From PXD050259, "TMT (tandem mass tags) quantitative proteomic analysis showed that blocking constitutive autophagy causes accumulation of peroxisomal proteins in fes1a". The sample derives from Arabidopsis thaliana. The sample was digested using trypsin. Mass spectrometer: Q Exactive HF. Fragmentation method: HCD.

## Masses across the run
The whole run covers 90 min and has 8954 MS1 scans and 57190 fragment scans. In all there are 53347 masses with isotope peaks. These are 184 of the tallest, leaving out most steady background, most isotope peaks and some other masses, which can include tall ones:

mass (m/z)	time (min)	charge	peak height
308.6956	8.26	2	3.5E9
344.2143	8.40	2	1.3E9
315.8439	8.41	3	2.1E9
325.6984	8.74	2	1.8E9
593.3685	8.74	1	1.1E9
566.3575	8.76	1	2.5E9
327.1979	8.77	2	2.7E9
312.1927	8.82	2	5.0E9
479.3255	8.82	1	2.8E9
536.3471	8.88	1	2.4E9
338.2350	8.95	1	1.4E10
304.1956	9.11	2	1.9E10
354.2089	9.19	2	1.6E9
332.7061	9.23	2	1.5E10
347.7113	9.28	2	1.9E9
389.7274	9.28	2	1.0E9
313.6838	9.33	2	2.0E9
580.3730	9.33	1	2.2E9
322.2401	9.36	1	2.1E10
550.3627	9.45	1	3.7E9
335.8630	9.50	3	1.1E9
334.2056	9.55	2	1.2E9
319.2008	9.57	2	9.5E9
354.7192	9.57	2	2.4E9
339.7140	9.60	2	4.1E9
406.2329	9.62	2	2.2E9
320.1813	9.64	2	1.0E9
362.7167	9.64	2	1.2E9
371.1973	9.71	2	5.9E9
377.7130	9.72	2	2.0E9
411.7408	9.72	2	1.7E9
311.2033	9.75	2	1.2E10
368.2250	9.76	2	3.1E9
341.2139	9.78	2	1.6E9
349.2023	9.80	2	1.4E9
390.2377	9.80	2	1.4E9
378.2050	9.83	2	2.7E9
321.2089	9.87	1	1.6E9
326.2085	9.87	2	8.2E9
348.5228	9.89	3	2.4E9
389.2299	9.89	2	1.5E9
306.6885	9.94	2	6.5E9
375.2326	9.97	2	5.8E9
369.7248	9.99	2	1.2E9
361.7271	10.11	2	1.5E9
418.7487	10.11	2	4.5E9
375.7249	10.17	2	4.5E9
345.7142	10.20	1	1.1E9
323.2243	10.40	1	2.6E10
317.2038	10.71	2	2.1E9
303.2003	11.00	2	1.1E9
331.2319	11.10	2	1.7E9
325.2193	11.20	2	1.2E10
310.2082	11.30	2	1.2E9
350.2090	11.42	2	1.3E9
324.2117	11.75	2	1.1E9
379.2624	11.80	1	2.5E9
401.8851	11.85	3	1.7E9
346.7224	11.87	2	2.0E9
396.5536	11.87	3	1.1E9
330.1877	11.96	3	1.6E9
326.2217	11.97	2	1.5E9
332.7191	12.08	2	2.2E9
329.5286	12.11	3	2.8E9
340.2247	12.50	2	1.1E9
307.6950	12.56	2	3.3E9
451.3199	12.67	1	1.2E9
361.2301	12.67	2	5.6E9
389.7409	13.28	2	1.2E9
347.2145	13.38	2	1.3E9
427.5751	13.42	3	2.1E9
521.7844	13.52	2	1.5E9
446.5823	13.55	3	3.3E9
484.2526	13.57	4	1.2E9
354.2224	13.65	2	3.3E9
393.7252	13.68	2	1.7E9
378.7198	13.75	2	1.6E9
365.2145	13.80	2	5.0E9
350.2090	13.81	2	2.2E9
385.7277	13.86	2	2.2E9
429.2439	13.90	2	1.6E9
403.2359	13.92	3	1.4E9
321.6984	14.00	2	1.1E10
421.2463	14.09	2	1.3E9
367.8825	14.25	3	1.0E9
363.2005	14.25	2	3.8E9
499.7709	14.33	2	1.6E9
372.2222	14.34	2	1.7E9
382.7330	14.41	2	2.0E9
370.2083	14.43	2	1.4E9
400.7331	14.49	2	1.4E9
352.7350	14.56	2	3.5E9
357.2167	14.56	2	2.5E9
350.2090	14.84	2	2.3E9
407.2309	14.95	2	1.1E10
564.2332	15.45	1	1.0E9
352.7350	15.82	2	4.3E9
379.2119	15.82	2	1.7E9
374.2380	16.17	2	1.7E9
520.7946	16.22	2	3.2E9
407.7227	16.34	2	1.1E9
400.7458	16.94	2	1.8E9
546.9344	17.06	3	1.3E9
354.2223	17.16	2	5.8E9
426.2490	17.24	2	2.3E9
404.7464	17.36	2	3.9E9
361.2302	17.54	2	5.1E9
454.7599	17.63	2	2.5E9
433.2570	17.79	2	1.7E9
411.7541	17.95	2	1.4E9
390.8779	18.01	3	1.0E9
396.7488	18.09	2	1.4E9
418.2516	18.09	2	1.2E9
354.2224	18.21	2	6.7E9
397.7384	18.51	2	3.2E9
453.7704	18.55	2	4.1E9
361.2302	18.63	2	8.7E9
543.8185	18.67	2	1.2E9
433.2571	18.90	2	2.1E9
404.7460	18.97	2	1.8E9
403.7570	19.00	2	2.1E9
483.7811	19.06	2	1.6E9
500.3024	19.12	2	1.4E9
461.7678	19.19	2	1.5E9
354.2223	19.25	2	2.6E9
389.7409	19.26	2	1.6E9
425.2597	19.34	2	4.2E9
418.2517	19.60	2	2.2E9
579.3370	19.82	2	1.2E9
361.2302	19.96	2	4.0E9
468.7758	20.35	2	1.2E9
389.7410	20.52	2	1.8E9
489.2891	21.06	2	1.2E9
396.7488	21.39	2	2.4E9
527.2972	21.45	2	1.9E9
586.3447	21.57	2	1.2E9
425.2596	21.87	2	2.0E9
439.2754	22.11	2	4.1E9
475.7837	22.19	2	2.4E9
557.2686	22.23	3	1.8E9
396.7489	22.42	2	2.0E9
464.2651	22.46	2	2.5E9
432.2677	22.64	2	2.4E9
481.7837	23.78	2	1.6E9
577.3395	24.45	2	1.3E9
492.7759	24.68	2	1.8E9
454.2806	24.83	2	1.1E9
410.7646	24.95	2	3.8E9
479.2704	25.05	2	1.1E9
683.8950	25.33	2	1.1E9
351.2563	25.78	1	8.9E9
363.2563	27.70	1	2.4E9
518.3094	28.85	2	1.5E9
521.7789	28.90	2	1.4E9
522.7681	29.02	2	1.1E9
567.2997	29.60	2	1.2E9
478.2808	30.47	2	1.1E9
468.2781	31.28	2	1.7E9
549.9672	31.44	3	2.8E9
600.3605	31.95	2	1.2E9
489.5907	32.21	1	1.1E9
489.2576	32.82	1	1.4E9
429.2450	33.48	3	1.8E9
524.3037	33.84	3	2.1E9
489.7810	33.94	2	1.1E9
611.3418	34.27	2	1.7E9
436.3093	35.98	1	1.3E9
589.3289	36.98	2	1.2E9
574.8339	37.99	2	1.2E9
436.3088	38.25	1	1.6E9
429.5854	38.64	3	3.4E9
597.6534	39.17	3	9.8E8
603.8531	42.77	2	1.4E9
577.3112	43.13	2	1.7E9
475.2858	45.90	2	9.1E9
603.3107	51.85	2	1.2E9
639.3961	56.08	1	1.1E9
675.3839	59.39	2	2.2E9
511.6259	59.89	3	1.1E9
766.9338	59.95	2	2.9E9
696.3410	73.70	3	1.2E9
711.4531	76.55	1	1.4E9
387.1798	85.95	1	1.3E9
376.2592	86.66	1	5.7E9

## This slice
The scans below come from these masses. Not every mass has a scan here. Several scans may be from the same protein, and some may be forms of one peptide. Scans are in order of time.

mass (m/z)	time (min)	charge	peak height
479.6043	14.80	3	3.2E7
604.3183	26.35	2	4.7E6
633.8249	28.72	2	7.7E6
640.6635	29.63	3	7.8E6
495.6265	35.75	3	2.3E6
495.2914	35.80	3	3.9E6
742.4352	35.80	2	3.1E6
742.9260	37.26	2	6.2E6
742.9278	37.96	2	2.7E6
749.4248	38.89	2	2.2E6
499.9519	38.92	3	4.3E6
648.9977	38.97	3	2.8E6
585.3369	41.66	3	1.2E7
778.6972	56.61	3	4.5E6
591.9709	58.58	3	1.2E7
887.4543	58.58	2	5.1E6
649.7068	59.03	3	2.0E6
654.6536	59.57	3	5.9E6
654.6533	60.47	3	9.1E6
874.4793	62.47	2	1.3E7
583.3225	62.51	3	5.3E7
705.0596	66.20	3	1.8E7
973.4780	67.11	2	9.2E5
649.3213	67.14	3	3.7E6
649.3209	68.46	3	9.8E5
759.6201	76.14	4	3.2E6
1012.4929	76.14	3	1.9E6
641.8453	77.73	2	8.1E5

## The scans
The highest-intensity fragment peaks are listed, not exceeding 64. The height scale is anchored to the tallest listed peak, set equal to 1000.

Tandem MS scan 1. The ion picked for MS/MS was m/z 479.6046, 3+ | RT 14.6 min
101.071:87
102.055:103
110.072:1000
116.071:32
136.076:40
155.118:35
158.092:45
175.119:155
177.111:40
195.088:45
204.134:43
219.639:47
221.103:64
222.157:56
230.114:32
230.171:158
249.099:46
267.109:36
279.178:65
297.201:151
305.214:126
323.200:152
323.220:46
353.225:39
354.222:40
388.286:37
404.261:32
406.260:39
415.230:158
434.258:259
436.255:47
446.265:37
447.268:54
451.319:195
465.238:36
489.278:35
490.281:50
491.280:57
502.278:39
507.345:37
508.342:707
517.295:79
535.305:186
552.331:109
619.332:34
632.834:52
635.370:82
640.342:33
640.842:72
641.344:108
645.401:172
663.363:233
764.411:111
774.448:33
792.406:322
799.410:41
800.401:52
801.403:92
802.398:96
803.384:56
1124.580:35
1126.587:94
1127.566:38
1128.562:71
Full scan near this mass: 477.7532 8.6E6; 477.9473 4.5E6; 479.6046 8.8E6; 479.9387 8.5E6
Interpretation: [+304.2071]-ETQEHGK[+304.2071]
Confidence: 99%
Could also be: none found
Identified fragments: 101.071 Imm-Q | 102.055 Imm-E | 110.072 Imm-H | 195.088 HG internal | 230.114 TQ internal | 249.099 EH-H2O internal | 267.109 EH internal | 305.214 intact tag | 323.200 y3++ | 406.260 a1 | 434.258 b1 | 451.319 y1 | 465.238 b5++ | 502.278 y6++ | 508.342 y2 | 517.295 b2-H2O | 535.305 b2 | 635.370 a3 | 645.401 y3 | 663.363 b3 | 764.411 a4 | 774.448 y4 | 792.406 b4

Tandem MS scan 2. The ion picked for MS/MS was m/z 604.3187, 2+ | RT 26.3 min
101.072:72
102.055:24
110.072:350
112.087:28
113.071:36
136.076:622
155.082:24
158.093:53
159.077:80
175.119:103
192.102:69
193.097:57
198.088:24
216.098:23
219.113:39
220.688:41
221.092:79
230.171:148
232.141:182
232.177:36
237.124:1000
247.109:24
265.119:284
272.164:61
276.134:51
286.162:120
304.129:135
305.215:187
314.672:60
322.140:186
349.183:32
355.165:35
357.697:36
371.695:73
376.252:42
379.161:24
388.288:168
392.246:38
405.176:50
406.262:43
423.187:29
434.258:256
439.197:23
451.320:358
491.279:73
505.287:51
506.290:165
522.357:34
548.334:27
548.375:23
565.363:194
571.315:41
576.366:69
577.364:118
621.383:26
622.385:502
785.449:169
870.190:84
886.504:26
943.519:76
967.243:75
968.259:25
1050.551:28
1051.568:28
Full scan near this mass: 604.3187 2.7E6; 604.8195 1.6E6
Interpretation: TYGTYGNK[+304.2071]
Confidence: 99%
Could also be: none found
Identified fragments: 136.076 Imm-Y | 159.077 GT internal | 193.097 YG-CO internal | 221.092 YG internal | 237.124 a2 | 247.109 b2-H2O | 265.119 b2 | 304.129 b3-H2O | 305.215 intact tag | 322.140 b3 | 379.161 GTYG internal | 405.176 b4-H2O | 423.187 b4 | 451.320 y1 | 548.334 y2-NH3 | 565.363 y2 | 622.385 y3 | 785.449 y4 | 886.504 y5 | 943.519 y6

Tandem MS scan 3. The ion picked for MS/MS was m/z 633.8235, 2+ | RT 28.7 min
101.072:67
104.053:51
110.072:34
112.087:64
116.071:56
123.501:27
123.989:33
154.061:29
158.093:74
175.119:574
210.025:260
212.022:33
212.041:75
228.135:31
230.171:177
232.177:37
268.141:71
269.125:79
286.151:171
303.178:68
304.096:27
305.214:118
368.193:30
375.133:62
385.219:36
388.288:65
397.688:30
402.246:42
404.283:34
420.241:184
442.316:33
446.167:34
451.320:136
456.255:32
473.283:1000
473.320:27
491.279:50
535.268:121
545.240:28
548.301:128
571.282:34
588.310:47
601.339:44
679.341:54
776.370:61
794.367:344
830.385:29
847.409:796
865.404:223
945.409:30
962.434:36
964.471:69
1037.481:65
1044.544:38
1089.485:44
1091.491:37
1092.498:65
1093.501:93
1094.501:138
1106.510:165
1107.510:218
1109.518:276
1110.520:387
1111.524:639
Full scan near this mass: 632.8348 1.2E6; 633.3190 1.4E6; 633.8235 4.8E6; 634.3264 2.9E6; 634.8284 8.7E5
Interpretation: [+304.2071]-DAGMDAVQR
Confidence: 99%
Could also be: none found
Identified fragments: 101.072 Imm-Q | 104.053 Imm-M | 112.087 Imm-R-NH3 | 158.093 y1-NH3 | 175.119 y1 | 228.135 VQ internal | 286.151 y2-NH3 | 303.178 y2 | 304.096 GMD internal | 305.214 intact tag | 375.133 AGMD internal | 385.219 y3-NH3 | 402.246 y3 | 420.241 b1 | 456.255 y4-NH3 | 473.283 y4 | 491.279 b2 | 548.301 b3 | 571.282 y5-NH3 | 588.310 y5 | 679.341 b4 | 776.370 y7 | 794.367 b5 | 830.385 y8-NH3 | 847.409 y8 | 865.404 b6 | 964.471 b7

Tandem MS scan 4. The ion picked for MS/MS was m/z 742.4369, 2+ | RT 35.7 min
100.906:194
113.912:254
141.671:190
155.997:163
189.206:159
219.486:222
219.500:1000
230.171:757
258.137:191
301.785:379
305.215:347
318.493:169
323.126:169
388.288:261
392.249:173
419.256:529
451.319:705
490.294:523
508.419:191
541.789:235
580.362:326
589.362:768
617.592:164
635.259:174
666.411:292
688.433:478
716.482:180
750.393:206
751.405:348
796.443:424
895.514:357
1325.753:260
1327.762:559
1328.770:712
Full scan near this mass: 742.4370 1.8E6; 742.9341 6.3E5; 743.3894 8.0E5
Interpretation: [+304.2071]-NAVVSEEK[+304.2071]
Confidence: 99%
Could also be: none found
Identified fragments: 305.215 intact tag | 419.256 b1 | 451.319 y1 | 490.294 b2 | 580.362 y2 | 589.362 b3 | 688.433 b4 | 796.443 y4

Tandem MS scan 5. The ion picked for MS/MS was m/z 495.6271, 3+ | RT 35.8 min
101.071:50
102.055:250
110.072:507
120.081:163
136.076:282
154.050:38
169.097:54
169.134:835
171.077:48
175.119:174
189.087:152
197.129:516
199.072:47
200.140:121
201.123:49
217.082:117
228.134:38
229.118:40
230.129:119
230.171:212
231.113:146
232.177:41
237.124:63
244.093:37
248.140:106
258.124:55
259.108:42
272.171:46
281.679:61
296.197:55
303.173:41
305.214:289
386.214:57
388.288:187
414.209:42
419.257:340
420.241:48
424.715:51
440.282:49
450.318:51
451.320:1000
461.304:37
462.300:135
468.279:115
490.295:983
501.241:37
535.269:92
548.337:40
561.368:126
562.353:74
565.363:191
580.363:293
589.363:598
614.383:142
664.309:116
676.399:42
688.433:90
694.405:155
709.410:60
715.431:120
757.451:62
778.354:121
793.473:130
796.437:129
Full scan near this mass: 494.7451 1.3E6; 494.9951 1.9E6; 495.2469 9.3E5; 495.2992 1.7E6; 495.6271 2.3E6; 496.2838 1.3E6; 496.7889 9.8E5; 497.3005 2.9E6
Interpretation: [+304.2071]-NAVVSEEK[+304.2071] picked at isotope +1
Confidence: 99%
Could also be: none found
Identified fragments: 102.055 Imm-E | 281.679 y2-H2O++ | 305.214 intact tag | 419.257 b1 | 451.320 y1 | 462.300 a2 | 490.295 b2 | 561.368 a3 | 562.353 y2-H2O | 580.363 y2 | 589.363 b3 | 688.433 b4 | 709.410 y3 | 757.451 b5-H2O | 796.437 y4

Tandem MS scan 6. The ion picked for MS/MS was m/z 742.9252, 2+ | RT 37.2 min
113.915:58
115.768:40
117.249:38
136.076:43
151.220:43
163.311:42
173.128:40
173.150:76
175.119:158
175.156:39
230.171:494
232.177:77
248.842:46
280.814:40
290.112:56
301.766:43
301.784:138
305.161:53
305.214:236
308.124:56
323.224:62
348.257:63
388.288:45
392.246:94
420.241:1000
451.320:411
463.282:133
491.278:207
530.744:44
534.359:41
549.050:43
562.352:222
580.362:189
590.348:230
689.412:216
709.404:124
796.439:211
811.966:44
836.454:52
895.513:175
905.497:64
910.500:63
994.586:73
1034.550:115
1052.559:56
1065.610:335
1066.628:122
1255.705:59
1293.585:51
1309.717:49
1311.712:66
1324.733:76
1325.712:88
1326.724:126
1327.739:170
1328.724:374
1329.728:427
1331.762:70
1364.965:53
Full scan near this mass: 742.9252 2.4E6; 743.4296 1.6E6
Against scan 4, this peptide measures about 0.98 Da heavier. The peaks in common include scan 4's y1, y2 and y4. Shifted by that mass: scan 4's b1 to 420.241, b2 to 491.278, b3 to 590.348, b4 to 689.412.
Interpretation: [+304.2071]-N[+0.9840]AVVSEEK[+304.2071]
Confidence: 99%
Could also be: none found
Identified fragments: 305.214 intact tag | 392.246 a1 | 420.241 b1 | 451.320 y1 | 463.282 a2 | 491.278 b2 | 562.352 a3 | 580.362 y2 | 590.348 b3 | 689.412 b4 | 709.404 y3 | 796.439 y4 | 895.513 y5 | 905.497 b6 | 1065.610 y7

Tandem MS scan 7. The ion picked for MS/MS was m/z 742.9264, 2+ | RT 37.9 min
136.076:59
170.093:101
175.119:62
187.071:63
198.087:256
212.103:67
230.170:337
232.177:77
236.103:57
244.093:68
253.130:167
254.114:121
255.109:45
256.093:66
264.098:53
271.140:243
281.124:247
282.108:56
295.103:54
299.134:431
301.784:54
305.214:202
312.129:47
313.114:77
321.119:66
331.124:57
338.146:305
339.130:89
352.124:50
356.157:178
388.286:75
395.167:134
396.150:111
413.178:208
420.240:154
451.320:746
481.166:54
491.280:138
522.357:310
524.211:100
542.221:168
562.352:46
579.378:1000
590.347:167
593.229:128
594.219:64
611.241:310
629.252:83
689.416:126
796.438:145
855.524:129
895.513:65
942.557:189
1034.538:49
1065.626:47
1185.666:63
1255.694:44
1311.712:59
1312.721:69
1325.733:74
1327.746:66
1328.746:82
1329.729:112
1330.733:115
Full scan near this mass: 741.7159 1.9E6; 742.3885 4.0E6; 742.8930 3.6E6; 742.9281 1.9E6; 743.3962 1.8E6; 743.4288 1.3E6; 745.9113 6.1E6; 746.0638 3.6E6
The same precursor as scan 6. Recurring here: that scan's b1, b2, b3, b4, y1, y4, y5 and y7.
Interpretation: [+304.2071]-N[+0.9840]AVVSEEK[+304.2071]
Confidence: 99%
Could also be: none found
Identified fragments: 305.214 intact tag | 420.240 b1 | 451.320 y1 | 491.280 b2 | 562.352 a3 | 590.347 b3 | 689.416 b4 | 796.438 y4 | 895.513 y5 | 1034.538 b7 | 1065.626 y7

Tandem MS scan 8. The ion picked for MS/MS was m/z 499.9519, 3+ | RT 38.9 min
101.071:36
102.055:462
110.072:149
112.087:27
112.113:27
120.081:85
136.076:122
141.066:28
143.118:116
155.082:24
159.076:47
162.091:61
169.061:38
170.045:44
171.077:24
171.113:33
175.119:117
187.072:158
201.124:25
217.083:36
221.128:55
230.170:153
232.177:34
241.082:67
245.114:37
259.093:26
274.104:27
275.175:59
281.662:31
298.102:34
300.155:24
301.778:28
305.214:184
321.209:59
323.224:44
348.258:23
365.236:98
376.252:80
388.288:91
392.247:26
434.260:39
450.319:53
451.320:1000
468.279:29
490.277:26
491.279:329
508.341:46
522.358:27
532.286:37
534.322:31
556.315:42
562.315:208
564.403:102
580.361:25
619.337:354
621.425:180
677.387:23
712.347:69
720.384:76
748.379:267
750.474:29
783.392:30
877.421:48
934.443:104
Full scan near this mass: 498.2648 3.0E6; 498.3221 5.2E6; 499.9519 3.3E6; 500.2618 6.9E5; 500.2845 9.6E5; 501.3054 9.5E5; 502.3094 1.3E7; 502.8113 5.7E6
Interpretation: [+304.2071]-ADAGEEGLK[+304.2071]
Confidence: 99%
Could also be: none found
Identified fragments: 102.055 Imm-E | 143.118 GL-CO internal | 159.076 DA-CO internal | 171.113 GL internal | 187.072 DA internal | 241.082 EE-H2O internal | 259.093 EE internal | 300.155 EGL internal | 305.214 intact tag | 348.258 a1 | 376.252 b1 | 451.320 y1 | 491.279 b2 | 534.322 a3 | 562.315 b3 | 564.403 y2 | 619.337 b4 | 621.425 y3 | 720.384 a5 | 748.379 b5 | 750.474 y4 | 877.421 b6 | 934.443 b7

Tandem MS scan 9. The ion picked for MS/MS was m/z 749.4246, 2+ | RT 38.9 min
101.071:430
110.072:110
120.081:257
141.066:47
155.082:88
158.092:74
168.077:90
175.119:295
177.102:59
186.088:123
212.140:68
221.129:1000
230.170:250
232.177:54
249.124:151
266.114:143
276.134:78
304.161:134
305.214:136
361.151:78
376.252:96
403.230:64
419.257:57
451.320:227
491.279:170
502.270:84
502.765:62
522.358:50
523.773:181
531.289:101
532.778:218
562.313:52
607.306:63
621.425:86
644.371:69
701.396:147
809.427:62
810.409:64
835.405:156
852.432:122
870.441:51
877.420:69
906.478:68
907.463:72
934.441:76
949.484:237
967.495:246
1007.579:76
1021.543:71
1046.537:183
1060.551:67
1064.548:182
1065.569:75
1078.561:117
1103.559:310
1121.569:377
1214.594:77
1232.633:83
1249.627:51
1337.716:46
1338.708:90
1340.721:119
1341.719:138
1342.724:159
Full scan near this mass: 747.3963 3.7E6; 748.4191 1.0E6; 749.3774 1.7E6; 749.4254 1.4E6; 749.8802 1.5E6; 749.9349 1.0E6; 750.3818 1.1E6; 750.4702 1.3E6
Same neutral mass as scan 8, at another charge and at about the same time. Recurring here: that scan's b1, b2, b3, b6, b7, y1 and y3.
Interpretation: [+304.2071]-ADAGEEGLK[+304.2071]
Confidence: 90%
Could also be: none found
Identified fragments: 305.214 intact tag | 376.252 b1 | 451.320 y1 | 491.279 b2 | 562.313 b3 | 621.425 y3 | 877.420 b6 | 934.441 b7 | 1007.579 y7

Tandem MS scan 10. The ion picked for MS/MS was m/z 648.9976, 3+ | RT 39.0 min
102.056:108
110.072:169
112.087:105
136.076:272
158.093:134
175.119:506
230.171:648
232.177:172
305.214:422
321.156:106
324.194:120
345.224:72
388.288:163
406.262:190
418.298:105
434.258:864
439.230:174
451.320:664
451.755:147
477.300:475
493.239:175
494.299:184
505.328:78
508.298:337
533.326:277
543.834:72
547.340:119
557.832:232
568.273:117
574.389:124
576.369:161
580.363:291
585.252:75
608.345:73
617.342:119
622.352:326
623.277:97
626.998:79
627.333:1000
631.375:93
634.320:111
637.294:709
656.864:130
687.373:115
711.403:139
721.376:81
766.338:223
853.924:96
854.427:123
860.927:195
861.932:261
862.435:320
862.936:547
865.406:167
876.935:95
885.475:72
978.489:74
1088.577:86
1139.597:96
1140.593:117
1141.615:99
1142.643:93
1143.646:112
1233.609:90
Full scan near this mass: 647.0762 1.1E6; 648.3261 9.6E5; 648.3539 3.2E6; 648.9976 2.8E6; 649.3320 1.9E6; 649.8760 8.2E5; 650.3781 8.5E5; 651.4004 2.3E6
Interpretation: no confident match

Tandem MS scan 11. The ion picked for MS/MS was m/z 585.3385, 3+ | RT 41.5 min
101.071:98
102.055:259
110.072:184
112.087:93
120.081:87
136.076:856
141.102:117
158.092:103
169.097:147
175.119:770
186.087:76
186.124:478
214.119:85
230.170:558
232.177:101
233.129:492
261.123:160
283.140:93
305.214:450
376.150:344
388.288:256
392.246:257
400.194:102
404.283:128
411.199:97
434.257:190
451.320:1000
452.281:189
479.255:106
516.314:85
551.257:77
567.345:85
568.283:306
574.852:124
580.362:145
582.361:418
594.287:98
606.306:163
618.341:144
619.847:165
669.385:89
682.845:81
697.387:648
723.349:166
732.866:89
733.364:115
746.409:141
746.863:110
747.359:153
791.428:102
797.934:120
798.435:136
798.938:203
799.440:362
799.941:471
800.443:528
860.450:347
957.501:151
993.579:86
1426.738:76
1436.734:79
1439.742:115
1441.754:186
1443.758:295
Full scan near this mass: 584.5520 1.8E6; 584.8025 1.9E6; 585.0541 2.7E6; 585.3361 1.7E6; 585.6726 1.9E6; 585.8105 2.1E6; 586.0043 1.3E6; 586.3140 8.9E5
Interpretation: [+304.2071]-GEDAK[+304.2071]EVIER
Confidence: 45%
Could also be: none found
Identified fragments: 102.055 Imm-E | 112.087 Imm-R-NH3 | 158.092 y1-NH3 | 175.119 y1 | 305.214 intact tag | 516.314 y4 | 574.852 y7++ | 606.306 b3 | 619.847 b6++ | 669.385 b7++

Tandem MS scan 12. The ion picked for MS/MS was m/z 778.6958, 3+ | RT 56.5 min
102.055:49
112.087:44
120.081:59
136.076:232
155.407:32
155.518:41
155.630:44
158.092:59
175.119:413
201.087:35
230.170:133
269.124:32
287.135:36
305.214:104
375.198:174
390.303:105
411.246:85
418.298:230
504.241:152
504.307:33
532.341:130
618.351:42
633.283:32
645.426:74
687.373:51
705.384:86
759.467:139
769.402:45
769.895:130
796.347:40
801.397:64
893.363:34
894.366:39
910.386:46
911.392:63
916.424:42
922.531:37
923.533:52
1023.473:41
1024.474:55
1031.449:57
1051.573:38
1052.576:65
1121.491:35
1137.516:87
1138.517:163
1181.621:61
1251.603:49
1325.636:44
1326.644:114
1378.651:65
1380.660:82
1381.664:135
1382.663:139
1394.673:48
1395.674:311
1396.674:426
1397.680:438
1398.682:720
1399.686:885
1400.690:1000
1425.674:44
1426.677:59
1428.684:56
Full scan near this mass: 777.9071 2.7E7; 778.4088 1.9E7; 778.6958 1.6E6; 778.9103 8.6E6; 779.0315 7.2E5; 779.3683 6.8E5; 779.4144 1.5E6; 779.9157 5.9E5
Interpretation: [+304.2071]-AQGGSYGETFDDGAFDHVR picked at isotope +1
Confidence: 90%
Could also be: none found
Identified fragments: 102.055 Imm-E | 112.087 Imm-R-NH3 | 120.081 Imm-F | 136.076 Imm-Y | 158.092 y1-NH3 | 175.119 y1 | 305.214 intact tag | 411.246 y3 | 504.307 b2 | 618.351 b4 | 687.373 b5-H2O | 705.384 b5 | 801.397 y7 | 916.424 y8 | 1031.449 y9

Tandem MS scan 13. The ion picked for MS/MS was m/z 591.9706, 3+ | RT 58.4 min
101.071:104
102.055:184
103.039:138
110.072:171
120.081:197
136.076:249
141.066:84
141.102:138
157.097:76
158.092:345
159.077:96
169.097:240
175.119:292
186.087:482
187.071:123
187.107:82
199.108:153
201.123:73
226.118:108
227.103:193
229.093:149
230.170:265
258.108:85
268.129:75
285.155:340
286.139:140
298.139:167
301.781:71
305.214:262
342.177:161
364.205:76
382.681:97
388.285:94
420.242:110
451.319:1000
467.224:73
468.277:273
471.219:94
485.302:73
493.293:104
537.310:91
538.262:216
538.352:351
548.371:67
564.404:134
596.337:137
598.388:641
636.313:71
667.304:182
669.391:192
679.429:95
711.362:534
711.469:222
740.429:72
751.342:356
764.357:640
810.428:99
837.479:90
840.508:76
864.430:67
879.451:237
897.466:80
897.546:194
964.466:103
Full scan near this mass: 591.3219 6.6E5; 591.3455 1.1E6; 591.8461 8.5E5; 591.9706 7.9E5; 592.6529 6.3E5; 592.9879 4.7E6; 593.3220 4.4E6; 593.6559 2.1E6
Interpretation: [+304.2071]-YQDVSIPEAYER
Confidence: 99%
Could also be: none found
Identified fragments: 101.071 Imm-Q | 102.055 Imm-E | 136.076 Imm-Y | 158.092 y1-NH3 | 175.119 y1 | 298.139 PEA internal | 305.214 intact tag | 382.681 y6++ | 467.224 y3 | 468.277 b1 | 538.262 y4 | 596.337 b2 | 667.304 y5 | 711.362 b3 | 764.357 y6 | 810.428 b4 | 879.451 b5-H2O | 897.466 b5 | 964.466 y8

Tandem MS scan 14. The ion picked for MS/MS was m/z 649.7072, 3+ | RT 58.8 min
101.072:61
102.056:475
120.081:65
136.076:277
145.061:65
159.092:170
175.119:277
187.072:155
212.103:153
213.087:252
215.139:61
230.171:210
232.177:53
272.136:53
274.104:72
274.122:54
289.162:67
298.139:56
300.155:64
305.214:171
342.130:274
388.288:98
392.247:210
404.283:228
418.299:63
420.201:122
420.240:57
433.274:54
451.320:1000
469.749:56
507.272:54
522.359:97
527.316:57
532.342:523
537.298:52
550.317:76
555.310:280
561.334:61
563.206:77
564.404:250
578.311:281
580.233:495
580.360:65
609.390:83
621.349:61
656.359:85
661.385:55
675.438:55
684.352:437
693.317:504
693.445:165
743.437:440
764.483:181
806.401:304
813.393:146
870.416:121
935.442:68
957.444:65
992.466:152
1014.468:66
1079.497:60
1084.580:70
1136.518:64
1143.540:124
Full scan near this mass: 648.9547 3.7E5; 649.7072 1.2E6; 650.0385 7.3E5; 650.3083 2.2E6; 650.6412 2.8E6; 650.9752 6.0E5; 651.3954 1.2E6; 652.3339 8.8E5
Interpretation: [+304.2071]-VQPNPDEVAEIK[+304.2071]
Confidence: 99%
Could also be: none found
Identified fragments: 101.072 Imm-Q | 102.056 Imm-E | 300.155 EVA internal | 305.214 intact tag | 342.130 PDE internal | 404.283 b1 | 451.320 y1 | 532.342 b2 | 564.404 y2 | 675.438 y3-H2O | 693.445 y3 | 743.437 b4 | 764.483 y4
Probable co-eluting peptide: [+304.2071]-SYEEGSGELLC[+57.0215]MNR (3+), giving 175.119 y1 | 289.162 y2 | 420.201 y3 | 555.310 b2 | 580.233 y4 | 684.352 b3 | 693.317 y5 | 806.401 y6 | 813.393 b4 | 870.416 b5 | 935.442 y7 | 957.444 b6 | 992.466 y8 | 1014.468 b7 | 1079.497 y9 | 1136.518 y10

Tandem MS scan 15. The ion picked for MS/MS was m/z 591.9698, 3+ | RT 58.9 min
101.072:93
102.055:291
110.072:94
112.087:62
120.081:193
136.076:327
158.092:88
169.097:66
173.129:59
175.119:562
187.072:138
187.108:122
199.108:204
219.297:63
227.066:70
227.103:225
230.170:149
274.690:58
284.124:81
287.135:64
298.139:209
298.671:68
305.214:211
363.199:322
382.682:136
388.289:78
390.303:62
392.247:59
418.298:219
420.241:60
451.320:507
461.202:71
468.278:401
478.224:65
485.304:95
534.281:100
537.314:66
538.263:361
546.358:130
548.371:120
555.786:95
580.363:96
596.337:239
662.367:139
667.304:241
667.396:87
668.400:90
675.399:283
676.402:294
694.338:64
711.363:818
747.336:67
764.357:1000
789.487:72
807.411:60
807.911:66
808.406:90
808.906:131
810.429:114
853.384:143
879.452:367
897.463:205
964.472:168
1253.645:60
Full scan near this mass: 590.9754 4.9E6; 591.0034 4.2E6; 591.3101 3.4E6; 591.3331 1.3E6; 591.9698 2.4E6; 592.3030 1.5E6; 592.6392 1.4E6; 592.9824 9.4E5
Same precursor as scan 13. Recurring here: that scan's b4, b5, y1, y4, y5, y6, y6++ and y8.
Interpretation: [+304.2071]-YQDVSIPEAYER
Confidence: 99%
Could also be: none found
Identified fragments: 101.072 Imm-Q | 102.055 Imm-E | 112.087 Imm-R-NH3 | 136.076 Imm-Y | 158.092 y1-NH3 | 169.097 VS-H2O internal | 175.119 y1 | 187.108 VS internal | 199.108 PE-CO internal | 227.103 PE internal | 287.135 y2-NH3 | 298.139 PEA internal | 305.214 intact tag | 382.682 y6++ | 461.202 PEAY internal | 468.278 b1 | 538.263 y4 | 596.337 b2 | 667.304 y5 | 694.338 b3-NH3 | 711.363 b3 | 747.336 y6-NH3 | 764.357 y6 | 810.429 b4 | 879.452 b5-H2O | 897.463 b5 | 964.472 y8

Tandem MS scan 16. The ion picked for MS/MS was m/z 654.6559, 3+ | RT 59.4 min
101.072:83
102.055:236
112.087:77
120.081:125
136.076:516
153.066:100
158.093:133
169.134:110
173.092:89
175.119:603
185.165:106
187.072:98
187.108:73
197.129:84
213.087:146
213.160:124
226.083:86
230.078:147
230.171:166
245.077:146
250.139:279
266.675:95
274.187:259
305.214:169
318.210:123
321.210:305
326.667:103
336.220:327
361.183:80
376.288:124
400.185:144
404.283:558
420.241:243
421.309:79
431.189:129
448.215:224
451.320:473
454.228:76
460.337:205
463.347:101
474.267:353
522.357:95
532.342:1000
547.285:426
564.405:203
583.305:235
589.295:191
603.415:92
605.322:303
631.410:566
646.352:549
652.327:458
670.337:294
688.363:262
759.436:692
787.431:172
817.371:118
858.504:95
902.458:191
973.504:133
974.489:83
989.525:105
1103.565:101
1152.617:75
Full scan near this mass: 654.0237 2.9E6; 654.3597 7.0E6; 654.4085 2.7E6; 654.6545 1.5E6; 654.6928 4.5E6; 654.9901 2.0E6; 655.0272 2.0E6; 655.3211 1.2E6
Interpretation: [+304.2071]-DYSM[+15.9949]ATADVVDAEVR
Confidence: 99%
Could also be: none found
Identified fragments: 102.055 Imm-E | 112.087 Imm-R-NH3 | 136.076 Imm-Y | 158.093 y1-NH3 | 175.119 y1 | 274.187 y2 | 305.214 intact tag | 420.241 b1 | 474.267 y4 | 583.305 b2 | 589.295 y5 | 652.327 b3-H2O | 670.337 b3 | 688.363 y6 | 787.431 y7 | 817.371 b4 | 902.458 y8 | 973.504 y9
Probable co-eluting peptide: [+304.2071]-VQVENDNVLVVSGER (3+), giving 361.183 y3 | 448.215 y4 | 532.342 b2 | 547.285 y5 | 631.410 b3 | 646.352 y6 | 759.436 y7 | 858.504 y8 | 989.525 b6 | 1103.565 b7

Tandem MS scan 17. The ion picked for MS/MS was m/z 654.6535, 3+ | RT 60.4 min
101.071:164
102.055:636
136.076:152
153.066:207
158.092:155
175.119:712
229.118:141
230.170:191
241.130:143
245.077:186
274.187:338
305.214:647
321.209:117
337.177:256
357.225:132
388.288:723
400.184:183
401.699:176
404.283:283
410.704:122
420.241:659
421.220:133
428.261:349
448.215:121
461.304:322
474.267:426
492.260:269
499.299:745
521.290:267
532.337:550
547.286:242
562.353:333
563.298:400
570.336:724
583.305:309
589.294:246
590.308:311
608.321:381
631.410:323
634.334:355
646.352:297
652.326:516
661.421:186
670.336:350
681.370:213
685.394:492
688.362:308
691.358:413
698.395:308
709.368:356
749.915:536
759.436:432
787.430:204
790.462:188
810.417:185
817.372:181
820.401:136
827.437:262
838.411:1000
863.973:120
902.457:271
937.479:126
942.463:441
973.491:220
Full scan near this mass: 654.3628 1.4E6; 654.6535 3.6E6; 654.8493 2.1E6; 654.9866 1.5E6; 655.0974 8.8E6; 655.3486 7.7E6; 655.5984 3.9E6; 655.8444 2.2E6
Same precursor as scan 16. The peaks in common include scan 16's y1, y2, y4, y5, y6, y7, y8 and y9.
Interpretation: [+304.2071]-DYSM[+15.9949]ATADVVDAEVR
Confidence: 99%
Could also be: none found
Identified fragments: 102.055 Imm-E | 136.076 Imm-Y | 158.092 y1-NH3 | 175.119 y1 | 274.187 y2 | 305.214 intact tag | 420.241 b1 | 474.267 y4 | 583.305 b2 | 589.294 y5 | 652.326 b3-H2O | 670.336 b3 | 688.362 y6 | 787.430 y7 | 817.372 b4 | 902.457 y8 | 973.491 y9
Probable co-eluting peptide: [+304.2071]-VQVENDNVLVVSGER (3+), giving 448.215 y4 | 532.337 b2 | 547.286 y5 | 631.410 b3 | 646.352 y6 | 759.436 y7

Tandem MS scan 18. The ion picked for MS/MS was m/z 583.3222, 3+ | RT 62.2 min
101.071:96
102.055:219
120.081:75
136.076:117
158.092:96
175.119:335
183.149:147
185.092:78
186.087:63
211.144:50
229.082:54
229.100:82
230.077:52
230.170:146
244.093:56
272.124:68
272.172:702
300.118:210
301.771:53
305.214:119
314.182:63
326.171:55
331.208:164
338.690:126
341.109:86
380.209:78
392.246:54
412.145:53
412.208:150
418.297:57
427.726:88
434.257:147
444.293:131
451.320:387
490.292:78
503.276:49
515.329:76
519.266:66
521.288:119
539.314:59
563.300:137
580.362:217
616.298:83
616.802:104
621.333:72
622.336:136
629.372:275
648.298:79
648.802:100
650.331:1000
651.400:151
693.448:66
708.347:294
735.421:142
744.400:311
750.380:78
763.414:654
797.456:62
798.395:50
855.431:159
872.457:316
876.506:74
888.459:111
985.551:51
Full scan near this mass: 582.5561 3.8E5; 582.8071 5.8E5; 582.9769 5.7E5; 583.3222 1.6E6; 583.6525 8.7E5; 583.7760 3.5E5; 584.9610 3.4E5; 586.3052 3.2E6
Interpretation: [+304.2071]-ESELIQDNALGVR
Confidence: 99%
Could also be: none found
Identified fragments: 101.071 Imm-Q | 102.055 Imm-E | 158.092 y1-NH3 | 175.119 y1 | 186.087 NA internal | 230.077 DN internal | 244.093 QD internal | 305.214 intact tag | 314.182 y3-NH3 | 331.208 y3 | 427.726 y8-H2O++ | 434.257 b1 | 444.293 y4 | 503.276 b2-H2O | 515.329 y5 | 521.288 b2 | 622.336 a3 | 629.372 y6 | 650.331 b3 | 735.421 a4 | 744.400 y7 | 763.414 b4 | 855.431 y8-NH3 | 872.457 y8 | 876.506 b5 | 985.551 y9

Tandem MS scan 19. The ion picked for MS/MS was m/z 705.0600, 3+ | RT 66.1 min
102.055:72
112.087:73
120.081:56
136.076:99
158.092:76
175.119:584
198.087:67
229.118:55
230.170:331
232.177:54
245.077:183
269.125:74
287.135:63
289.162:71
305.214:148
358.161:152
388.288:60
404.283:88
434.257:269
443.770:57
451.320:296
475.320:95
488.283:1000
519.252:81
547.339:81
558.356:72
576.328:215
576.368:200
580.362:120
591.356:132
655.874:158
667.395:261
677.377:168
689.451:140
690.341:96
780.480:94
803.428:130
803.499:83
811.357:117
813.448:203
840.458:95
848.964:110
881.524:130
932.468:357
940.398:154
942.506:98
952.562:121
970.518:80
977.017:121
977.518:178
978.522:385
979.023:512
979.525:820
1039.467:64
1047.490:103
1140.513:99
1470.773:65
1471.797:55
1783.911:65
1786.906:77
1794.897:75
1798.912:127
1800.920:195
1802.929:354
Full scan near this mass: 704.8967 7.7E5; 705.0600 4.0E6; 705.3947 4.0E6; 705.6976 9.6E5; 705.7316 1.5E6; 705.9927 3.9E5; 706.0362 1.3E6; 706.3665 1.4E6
Interpretation: [+304.2071]-EISK[+304.2071]DEISDALER
Confidence: 99%
Could also be: none found
Identified fragments: 102.055 Imm-E | 112.087 Imm-R-NH3 | 158.092 y1-NH3 | 175.119 y1 | 287.135 y2-NH3 | 305.214 intact tag | 358.161 DEI internal | 434.257 b1 | 488.283 y4 | 547.339 b2 | 591.356 b5++ | 655.874 b6++ | 677.377 K[+304.2071]DE internal | 690.341 y6 | 803.428 y7 | 813.448 b9++ | 840.458 y12++ | 848.964 b10++ | 932.468 y8 | 1047.490 y9
Probable co-eluting peptide: [+304.2071]-GITINTATVEYETENR (3+), giving 289.162 y2 | 475.320 b2 | 519.252 y4 | 576.368 b3 | 689.451 b4 | 803.499 b5 | 811.357 y6 | 940.398 y7 | 1039.467 y8 | 1140.513 y9

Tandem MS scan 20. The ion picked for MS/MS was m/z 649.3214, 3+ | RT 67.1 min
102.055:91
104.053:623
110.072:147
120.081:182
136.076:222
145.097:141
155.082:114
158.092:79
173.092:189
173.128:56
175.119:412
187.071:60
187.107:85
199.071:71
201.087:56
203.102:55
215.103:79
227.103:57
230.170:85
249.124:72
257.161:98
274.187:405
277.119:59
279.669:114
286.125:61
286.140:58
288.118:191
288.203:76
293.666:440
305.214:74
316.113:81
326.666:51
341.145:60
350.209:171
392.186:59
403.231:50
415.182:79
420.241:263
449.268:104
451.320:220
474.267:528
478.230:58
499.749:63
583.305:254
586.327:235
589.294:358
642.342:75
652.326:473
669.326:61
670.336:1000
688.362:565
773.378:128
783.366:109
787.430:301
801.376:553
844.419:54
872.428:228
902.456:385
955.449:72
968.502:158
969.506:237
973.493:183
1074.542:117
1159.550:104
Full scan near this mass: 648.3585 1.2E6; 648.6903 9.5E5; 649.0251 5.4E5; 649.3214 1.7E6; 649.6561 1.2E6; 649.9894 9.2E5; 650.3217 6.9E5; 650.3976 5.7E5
Relative to scan 17, this peptide measures about 16.00 Da lighter. The peaks in common include scan 17's y1, y2, y4, y5, y6, y7, y8 and y9. Moved by the same mass: that scan's b4 to 801.376.
Interpretation: [+304.2071]-DYSMATADVVDAEVR
Confidence: 99%
Could also be: none found
Identified fragments: 102.055 Imm-E | 104.053 Imm-M | 136.076 Imm-Y | 145.097 AT-CO internal | 155.082 AT-H2O internal | 158.092 y1-NH3 | 173.092 AT internal | 175.119 y1 | 187.071 AD internal | 187.107 DV-CO internal | 201.087 AE internal | 215.103 DV internal | 257.161 y2-NH3 | 274.187 y2 | 286.140 ADV internal | 288.118 TAD internal | 305.214 intact tag | 316.113 DAE internal | 403.231 y3 | 415.182 VDAE internal | 420.241 b1 | 474.267 y4 | 583.305 b2 | 589.294 y5 | 642.342 a3 | 652.326 b3-H2O | 670.336 b3 | 688.362 y6 | 773.378 a4 | 783.366 b4-H2O | 787.430 y7 | 801.376 b4 | 902.456 y8 | 955.449 b6-H2O | 973.493 y9 | 1074.542 y10

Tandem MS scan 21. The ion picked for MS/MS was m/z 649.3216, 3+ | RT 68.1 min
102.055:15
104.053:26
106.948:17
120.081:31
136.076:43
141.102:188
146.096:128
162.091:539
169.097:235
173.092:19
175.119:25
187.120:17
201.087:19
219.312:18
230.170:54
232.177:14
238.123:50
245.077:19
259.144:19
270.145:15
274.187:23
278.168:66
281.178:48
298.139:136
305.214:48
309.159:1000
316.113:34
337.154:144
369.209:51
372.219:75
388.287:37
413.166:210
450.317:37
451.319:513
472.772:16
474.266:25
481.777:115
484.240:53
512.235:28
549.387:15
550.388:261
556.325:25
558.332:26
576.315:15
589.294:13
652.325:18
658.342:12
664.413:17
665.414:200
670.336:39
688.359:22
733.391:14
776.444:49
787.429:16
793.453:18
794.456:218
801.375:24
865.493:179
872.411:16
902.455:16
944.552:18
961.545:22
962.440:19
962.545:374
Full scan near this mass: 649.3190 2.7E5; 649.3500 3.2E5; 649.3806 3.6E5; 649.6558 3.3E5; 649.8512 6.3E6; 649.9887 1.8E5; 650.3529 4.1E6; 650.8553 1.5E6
Same precursor as scan 20. Recurring here: that scan's b4, y1, y2, y4, y5, y6, y7 and y8.
Interpretation: [+304.2071]-DYSMATADVVDAEVR
Confidence: 90%
Could also be: none found
Identified fragments: 102.055 Imm-E | 104.053 Imm-M | 136.076 Imm-Y | 175.119 y1 | 274.187 y2 | 305.214 intact tag | 474.266 y4 | 589.294 y5 | 652.325 b3-H2O | 670.336 b3 | 688.359 y6 | 787.429 y7 | 801.375 b4 | 872.411 b5 | 902.455 y8

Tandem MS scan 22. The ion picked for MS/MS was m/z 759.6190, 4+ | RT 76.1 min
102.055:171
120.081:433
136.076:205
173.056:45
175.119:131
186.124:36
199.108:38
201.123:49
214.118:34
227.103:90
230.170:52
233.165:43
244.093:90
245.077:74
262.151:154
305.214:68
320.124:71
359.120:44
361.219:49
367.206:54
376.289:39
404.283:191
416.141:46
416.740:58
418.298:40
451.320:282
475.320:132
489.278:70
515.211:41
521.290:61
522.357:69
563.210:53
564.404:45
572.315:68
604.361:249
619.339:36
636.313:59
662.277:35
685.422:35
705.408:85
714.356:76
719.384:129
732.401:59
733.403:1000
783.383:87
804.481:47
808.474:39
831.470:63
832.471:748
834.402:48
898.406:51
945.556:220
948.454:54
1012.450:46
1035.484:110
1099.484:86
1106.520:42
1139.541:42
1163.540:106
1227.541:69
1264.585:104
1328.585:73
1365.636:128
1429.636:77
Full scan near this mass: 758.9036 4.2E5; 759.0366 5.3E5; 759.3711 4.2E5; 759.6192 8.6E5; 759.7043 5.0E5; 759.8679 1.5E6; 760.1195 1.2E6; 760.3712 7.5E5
Interpretation: [+304.2071]-VAEEVIFGDENVTTGASNDFM[+15.9949]QVSR
Confidence: 99%
Could also be: none found
Identified fragments: 102.055 Imm-E | 120.081 Imm-F | 173.056 GD internal | 175.119 y1 | 186.124 NV-CO internal | 201.123 VT internal | 214.118 NV internal | 244.093 EN internal | 245.077 DE internal | 262.151 y2 | 305.214 intact tag | 320.124 FGD internal | 359.120 DEN internal | 361.219 y3 | 376.289 a1 | 404.283 b1 | 416.141 GDEN internal | 475.320 b2 | 489.278 y4 | 572.315 y5-CH4SO | 604.361 b3 | 636.313 y5 | 705.408 a4 | 719.384 y6-CH4SO | 733.403 b4 | 783.383 y6 | 804.481 a5 | 832.471 b5 | 898.406 y7 | 945.556 b6 | 948.454 y8-CH4SO | 1012.450 y8 | 1035.484 y9-CH4SO | 1099.484 y9 | 1106.520 y10-CH4SO | 1163.540 y11-CH4SO | 1227.541 y11 | 1264.585 y12-CH4SO | 1328.585 y12 | 1365.636 y13-CH4SO | 1429.636 y13

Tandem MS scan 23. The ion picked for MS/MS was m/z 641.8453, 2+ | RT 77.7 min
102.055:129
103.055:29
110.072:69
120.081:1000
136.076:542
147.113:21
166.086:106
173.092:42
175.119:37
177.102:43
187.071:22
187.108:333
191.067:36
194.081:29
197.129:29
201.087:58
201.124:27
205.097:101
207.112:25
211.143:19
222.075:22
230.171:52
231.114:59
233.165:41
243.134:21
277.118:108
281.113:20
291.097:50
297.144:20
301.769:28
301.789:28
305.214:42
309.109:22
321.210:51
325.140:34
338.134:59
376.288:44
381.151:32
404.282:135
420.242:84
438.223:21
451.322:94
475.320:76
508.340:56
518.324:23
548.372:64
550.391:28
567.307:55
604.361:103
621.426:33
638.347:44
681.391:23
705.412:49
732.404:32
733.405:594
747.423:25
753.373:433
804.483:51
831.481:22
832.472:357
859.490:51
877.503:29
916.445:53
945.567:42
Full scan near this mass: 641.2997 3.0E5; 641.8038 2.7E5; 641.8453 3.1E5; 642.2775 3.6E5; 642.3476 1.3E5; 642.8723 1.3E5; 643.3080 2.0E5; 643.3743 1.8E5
Against scan 22, the neutral mass is about 1752.77 Da lighter. The peaks in common include that scan's b1, b2, b3, b4, b5 and b6.
Interpretation: [+304.2071]-VAEEVIFGD
Confidence: 99%
Could also be: none found
Identified fragments: 102.055 Imm-E | 120.081 Imm-F | 173.092 AE-CO internal | 177.102 FG-CO internal | 191.067 y2 | 201.087 AE internal | 205.097 FG internal | 305.214 intact tag | 338.134 y3 | 376.288 a1 | 404.282 b1 | 475.320 b2 | 604.361 b3 | 705.412 a4 | 733.405 b4 | 804.483 a5 | 832.472 b5 | 945.567 b6

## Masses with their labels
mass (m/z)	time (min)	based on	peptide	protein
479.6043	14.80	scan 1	[+304.2071]-ETQEHGK[+304.2071]	JAL5
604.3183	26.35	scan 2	TYGTYGNK[+304.2071]	JAL5
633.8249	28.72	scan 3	[+304.2071]-DAGMDAVQR	IPP2 (or a close relative)
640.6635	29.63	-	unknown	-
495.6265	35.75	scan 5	[+304.2071]-NAVVSEEK[+304.2071] picked at isotope +1	FTSH5 (or a close relative)
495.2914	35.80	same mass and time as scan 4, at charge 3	[+304.2071]-NAVVSEEK[+304.2071]	FTSH5 (or a close relative)
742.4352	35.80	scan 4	[+304.2071]-NAVVSEEK[+304.2071]	FTSH5 (or a close relative)
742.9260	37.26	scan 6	[+304.2071]-N[+0.9840]AVVSEEK[+304.2071]	FTSH5 (or a close relative)
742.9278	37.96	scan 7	[+304.2071]-N[+0.9840]AVVSEEK[+304.2071]	FTSH5 (or a close relative)
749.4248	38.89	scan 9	[+304.2071]-ADAGEEGLK[+304.2071]	IPP2
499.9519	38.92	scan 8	[+304.2071]-ADAGEEGLK[+304.2071]	IPP2
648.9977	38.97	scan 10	unknown	-
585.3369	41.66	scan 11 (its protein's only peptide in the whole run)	[+304.2071]-GEDAK[+304.2071]EVIER (only a guess)	UPI, if the peptide is right (rests on one peptide)
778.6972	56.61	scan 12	[+304.2071]-AQGGSYGETFDDGAFDHVR picked at isotope +1	JAL5
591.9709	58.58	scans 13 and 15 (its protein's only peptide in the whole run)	[+304.2071]-YQDVSIPEAYER	G6PD5 (rests on one peptide)
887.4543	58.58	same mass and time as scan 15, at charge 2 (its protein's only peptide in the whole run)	[+304.2071]-YQDVSIPEAYER	G6PD5 (rests on one peptide)
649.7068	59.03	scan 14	[+304.2071]-VQPNPDEVAEIK[+304.2071]	IPP2
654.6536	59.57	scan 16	[+304.2071]-DYSM[+15.9949]ATADVVDAEVR	FTSH5
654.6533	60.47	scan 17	[+304.2071]-DYSM[+15.9949]ATADVVDAEVR	FTSH5
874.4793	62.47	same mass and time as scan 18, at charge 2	[+304.2071]-ESELIQDNALGVR	IPP2
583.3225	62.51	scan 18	[+304.2071]-ESELIQDNALGVR	IPP2
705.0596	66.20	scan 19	[+304.2071]-EISK[+304.2071]DEISDALER	FTSH5 (or a close relative)
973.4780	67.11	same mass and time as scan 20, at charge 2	[+304.2071]-DYSMATADVVDAEVR	FTSH5
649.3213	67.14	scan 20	[+304.2071]-DYSMATADVVDAEVR	FTSH5
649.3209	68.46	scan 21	[+304.2071]-DYSMATADVVDAEVR	FTSH5
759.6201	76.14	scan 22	[+304.2071]-VAEEVIFGDENVTTGASNDFM[+15.9949]QVSR	FTSH5 (or a close relative)
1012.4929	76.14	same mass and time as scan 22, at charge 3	[+304.2071]-VAEEVIFGDENVTTGASNDFM[+15.9949]QVSR	FTSH5 (or a close relative)
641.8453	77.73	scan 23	[+304.2071]-VAEEVIFGD	FTSH5 (or a close relative)

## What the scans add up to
- Scans 1, 2 and 12: 3 peptides of Jacalin-related lectin 5 (JAL5, Q9ZU23). These scans cover residues 84-91, 589-607 and 632-638 of its 730 residues.
- Scans 3, 8, 9, 14 and 18: 4 peptides of Isopentenyl-diphosphate Delta-isomerase II, chloroplastic (IPP2, Q42553). These scans cover residues 57-65, 146-158, 214-225 and 239-247 of its 284 residues. 1 of the peptides could also come from a close relative.
- Scans 4, 5, 6, 7, 16, 17, 19, 20, 21, 22 and 23: 5 peptides of ATP-dependent zinc metalloprotease FTSH 5, chloroplastic (FTSH5, Q9FH02). These scans cover residues 477-489, 498-505, 575-599 and 637-651 of its 704 residues. 4 of the peptides could also come from a close relative.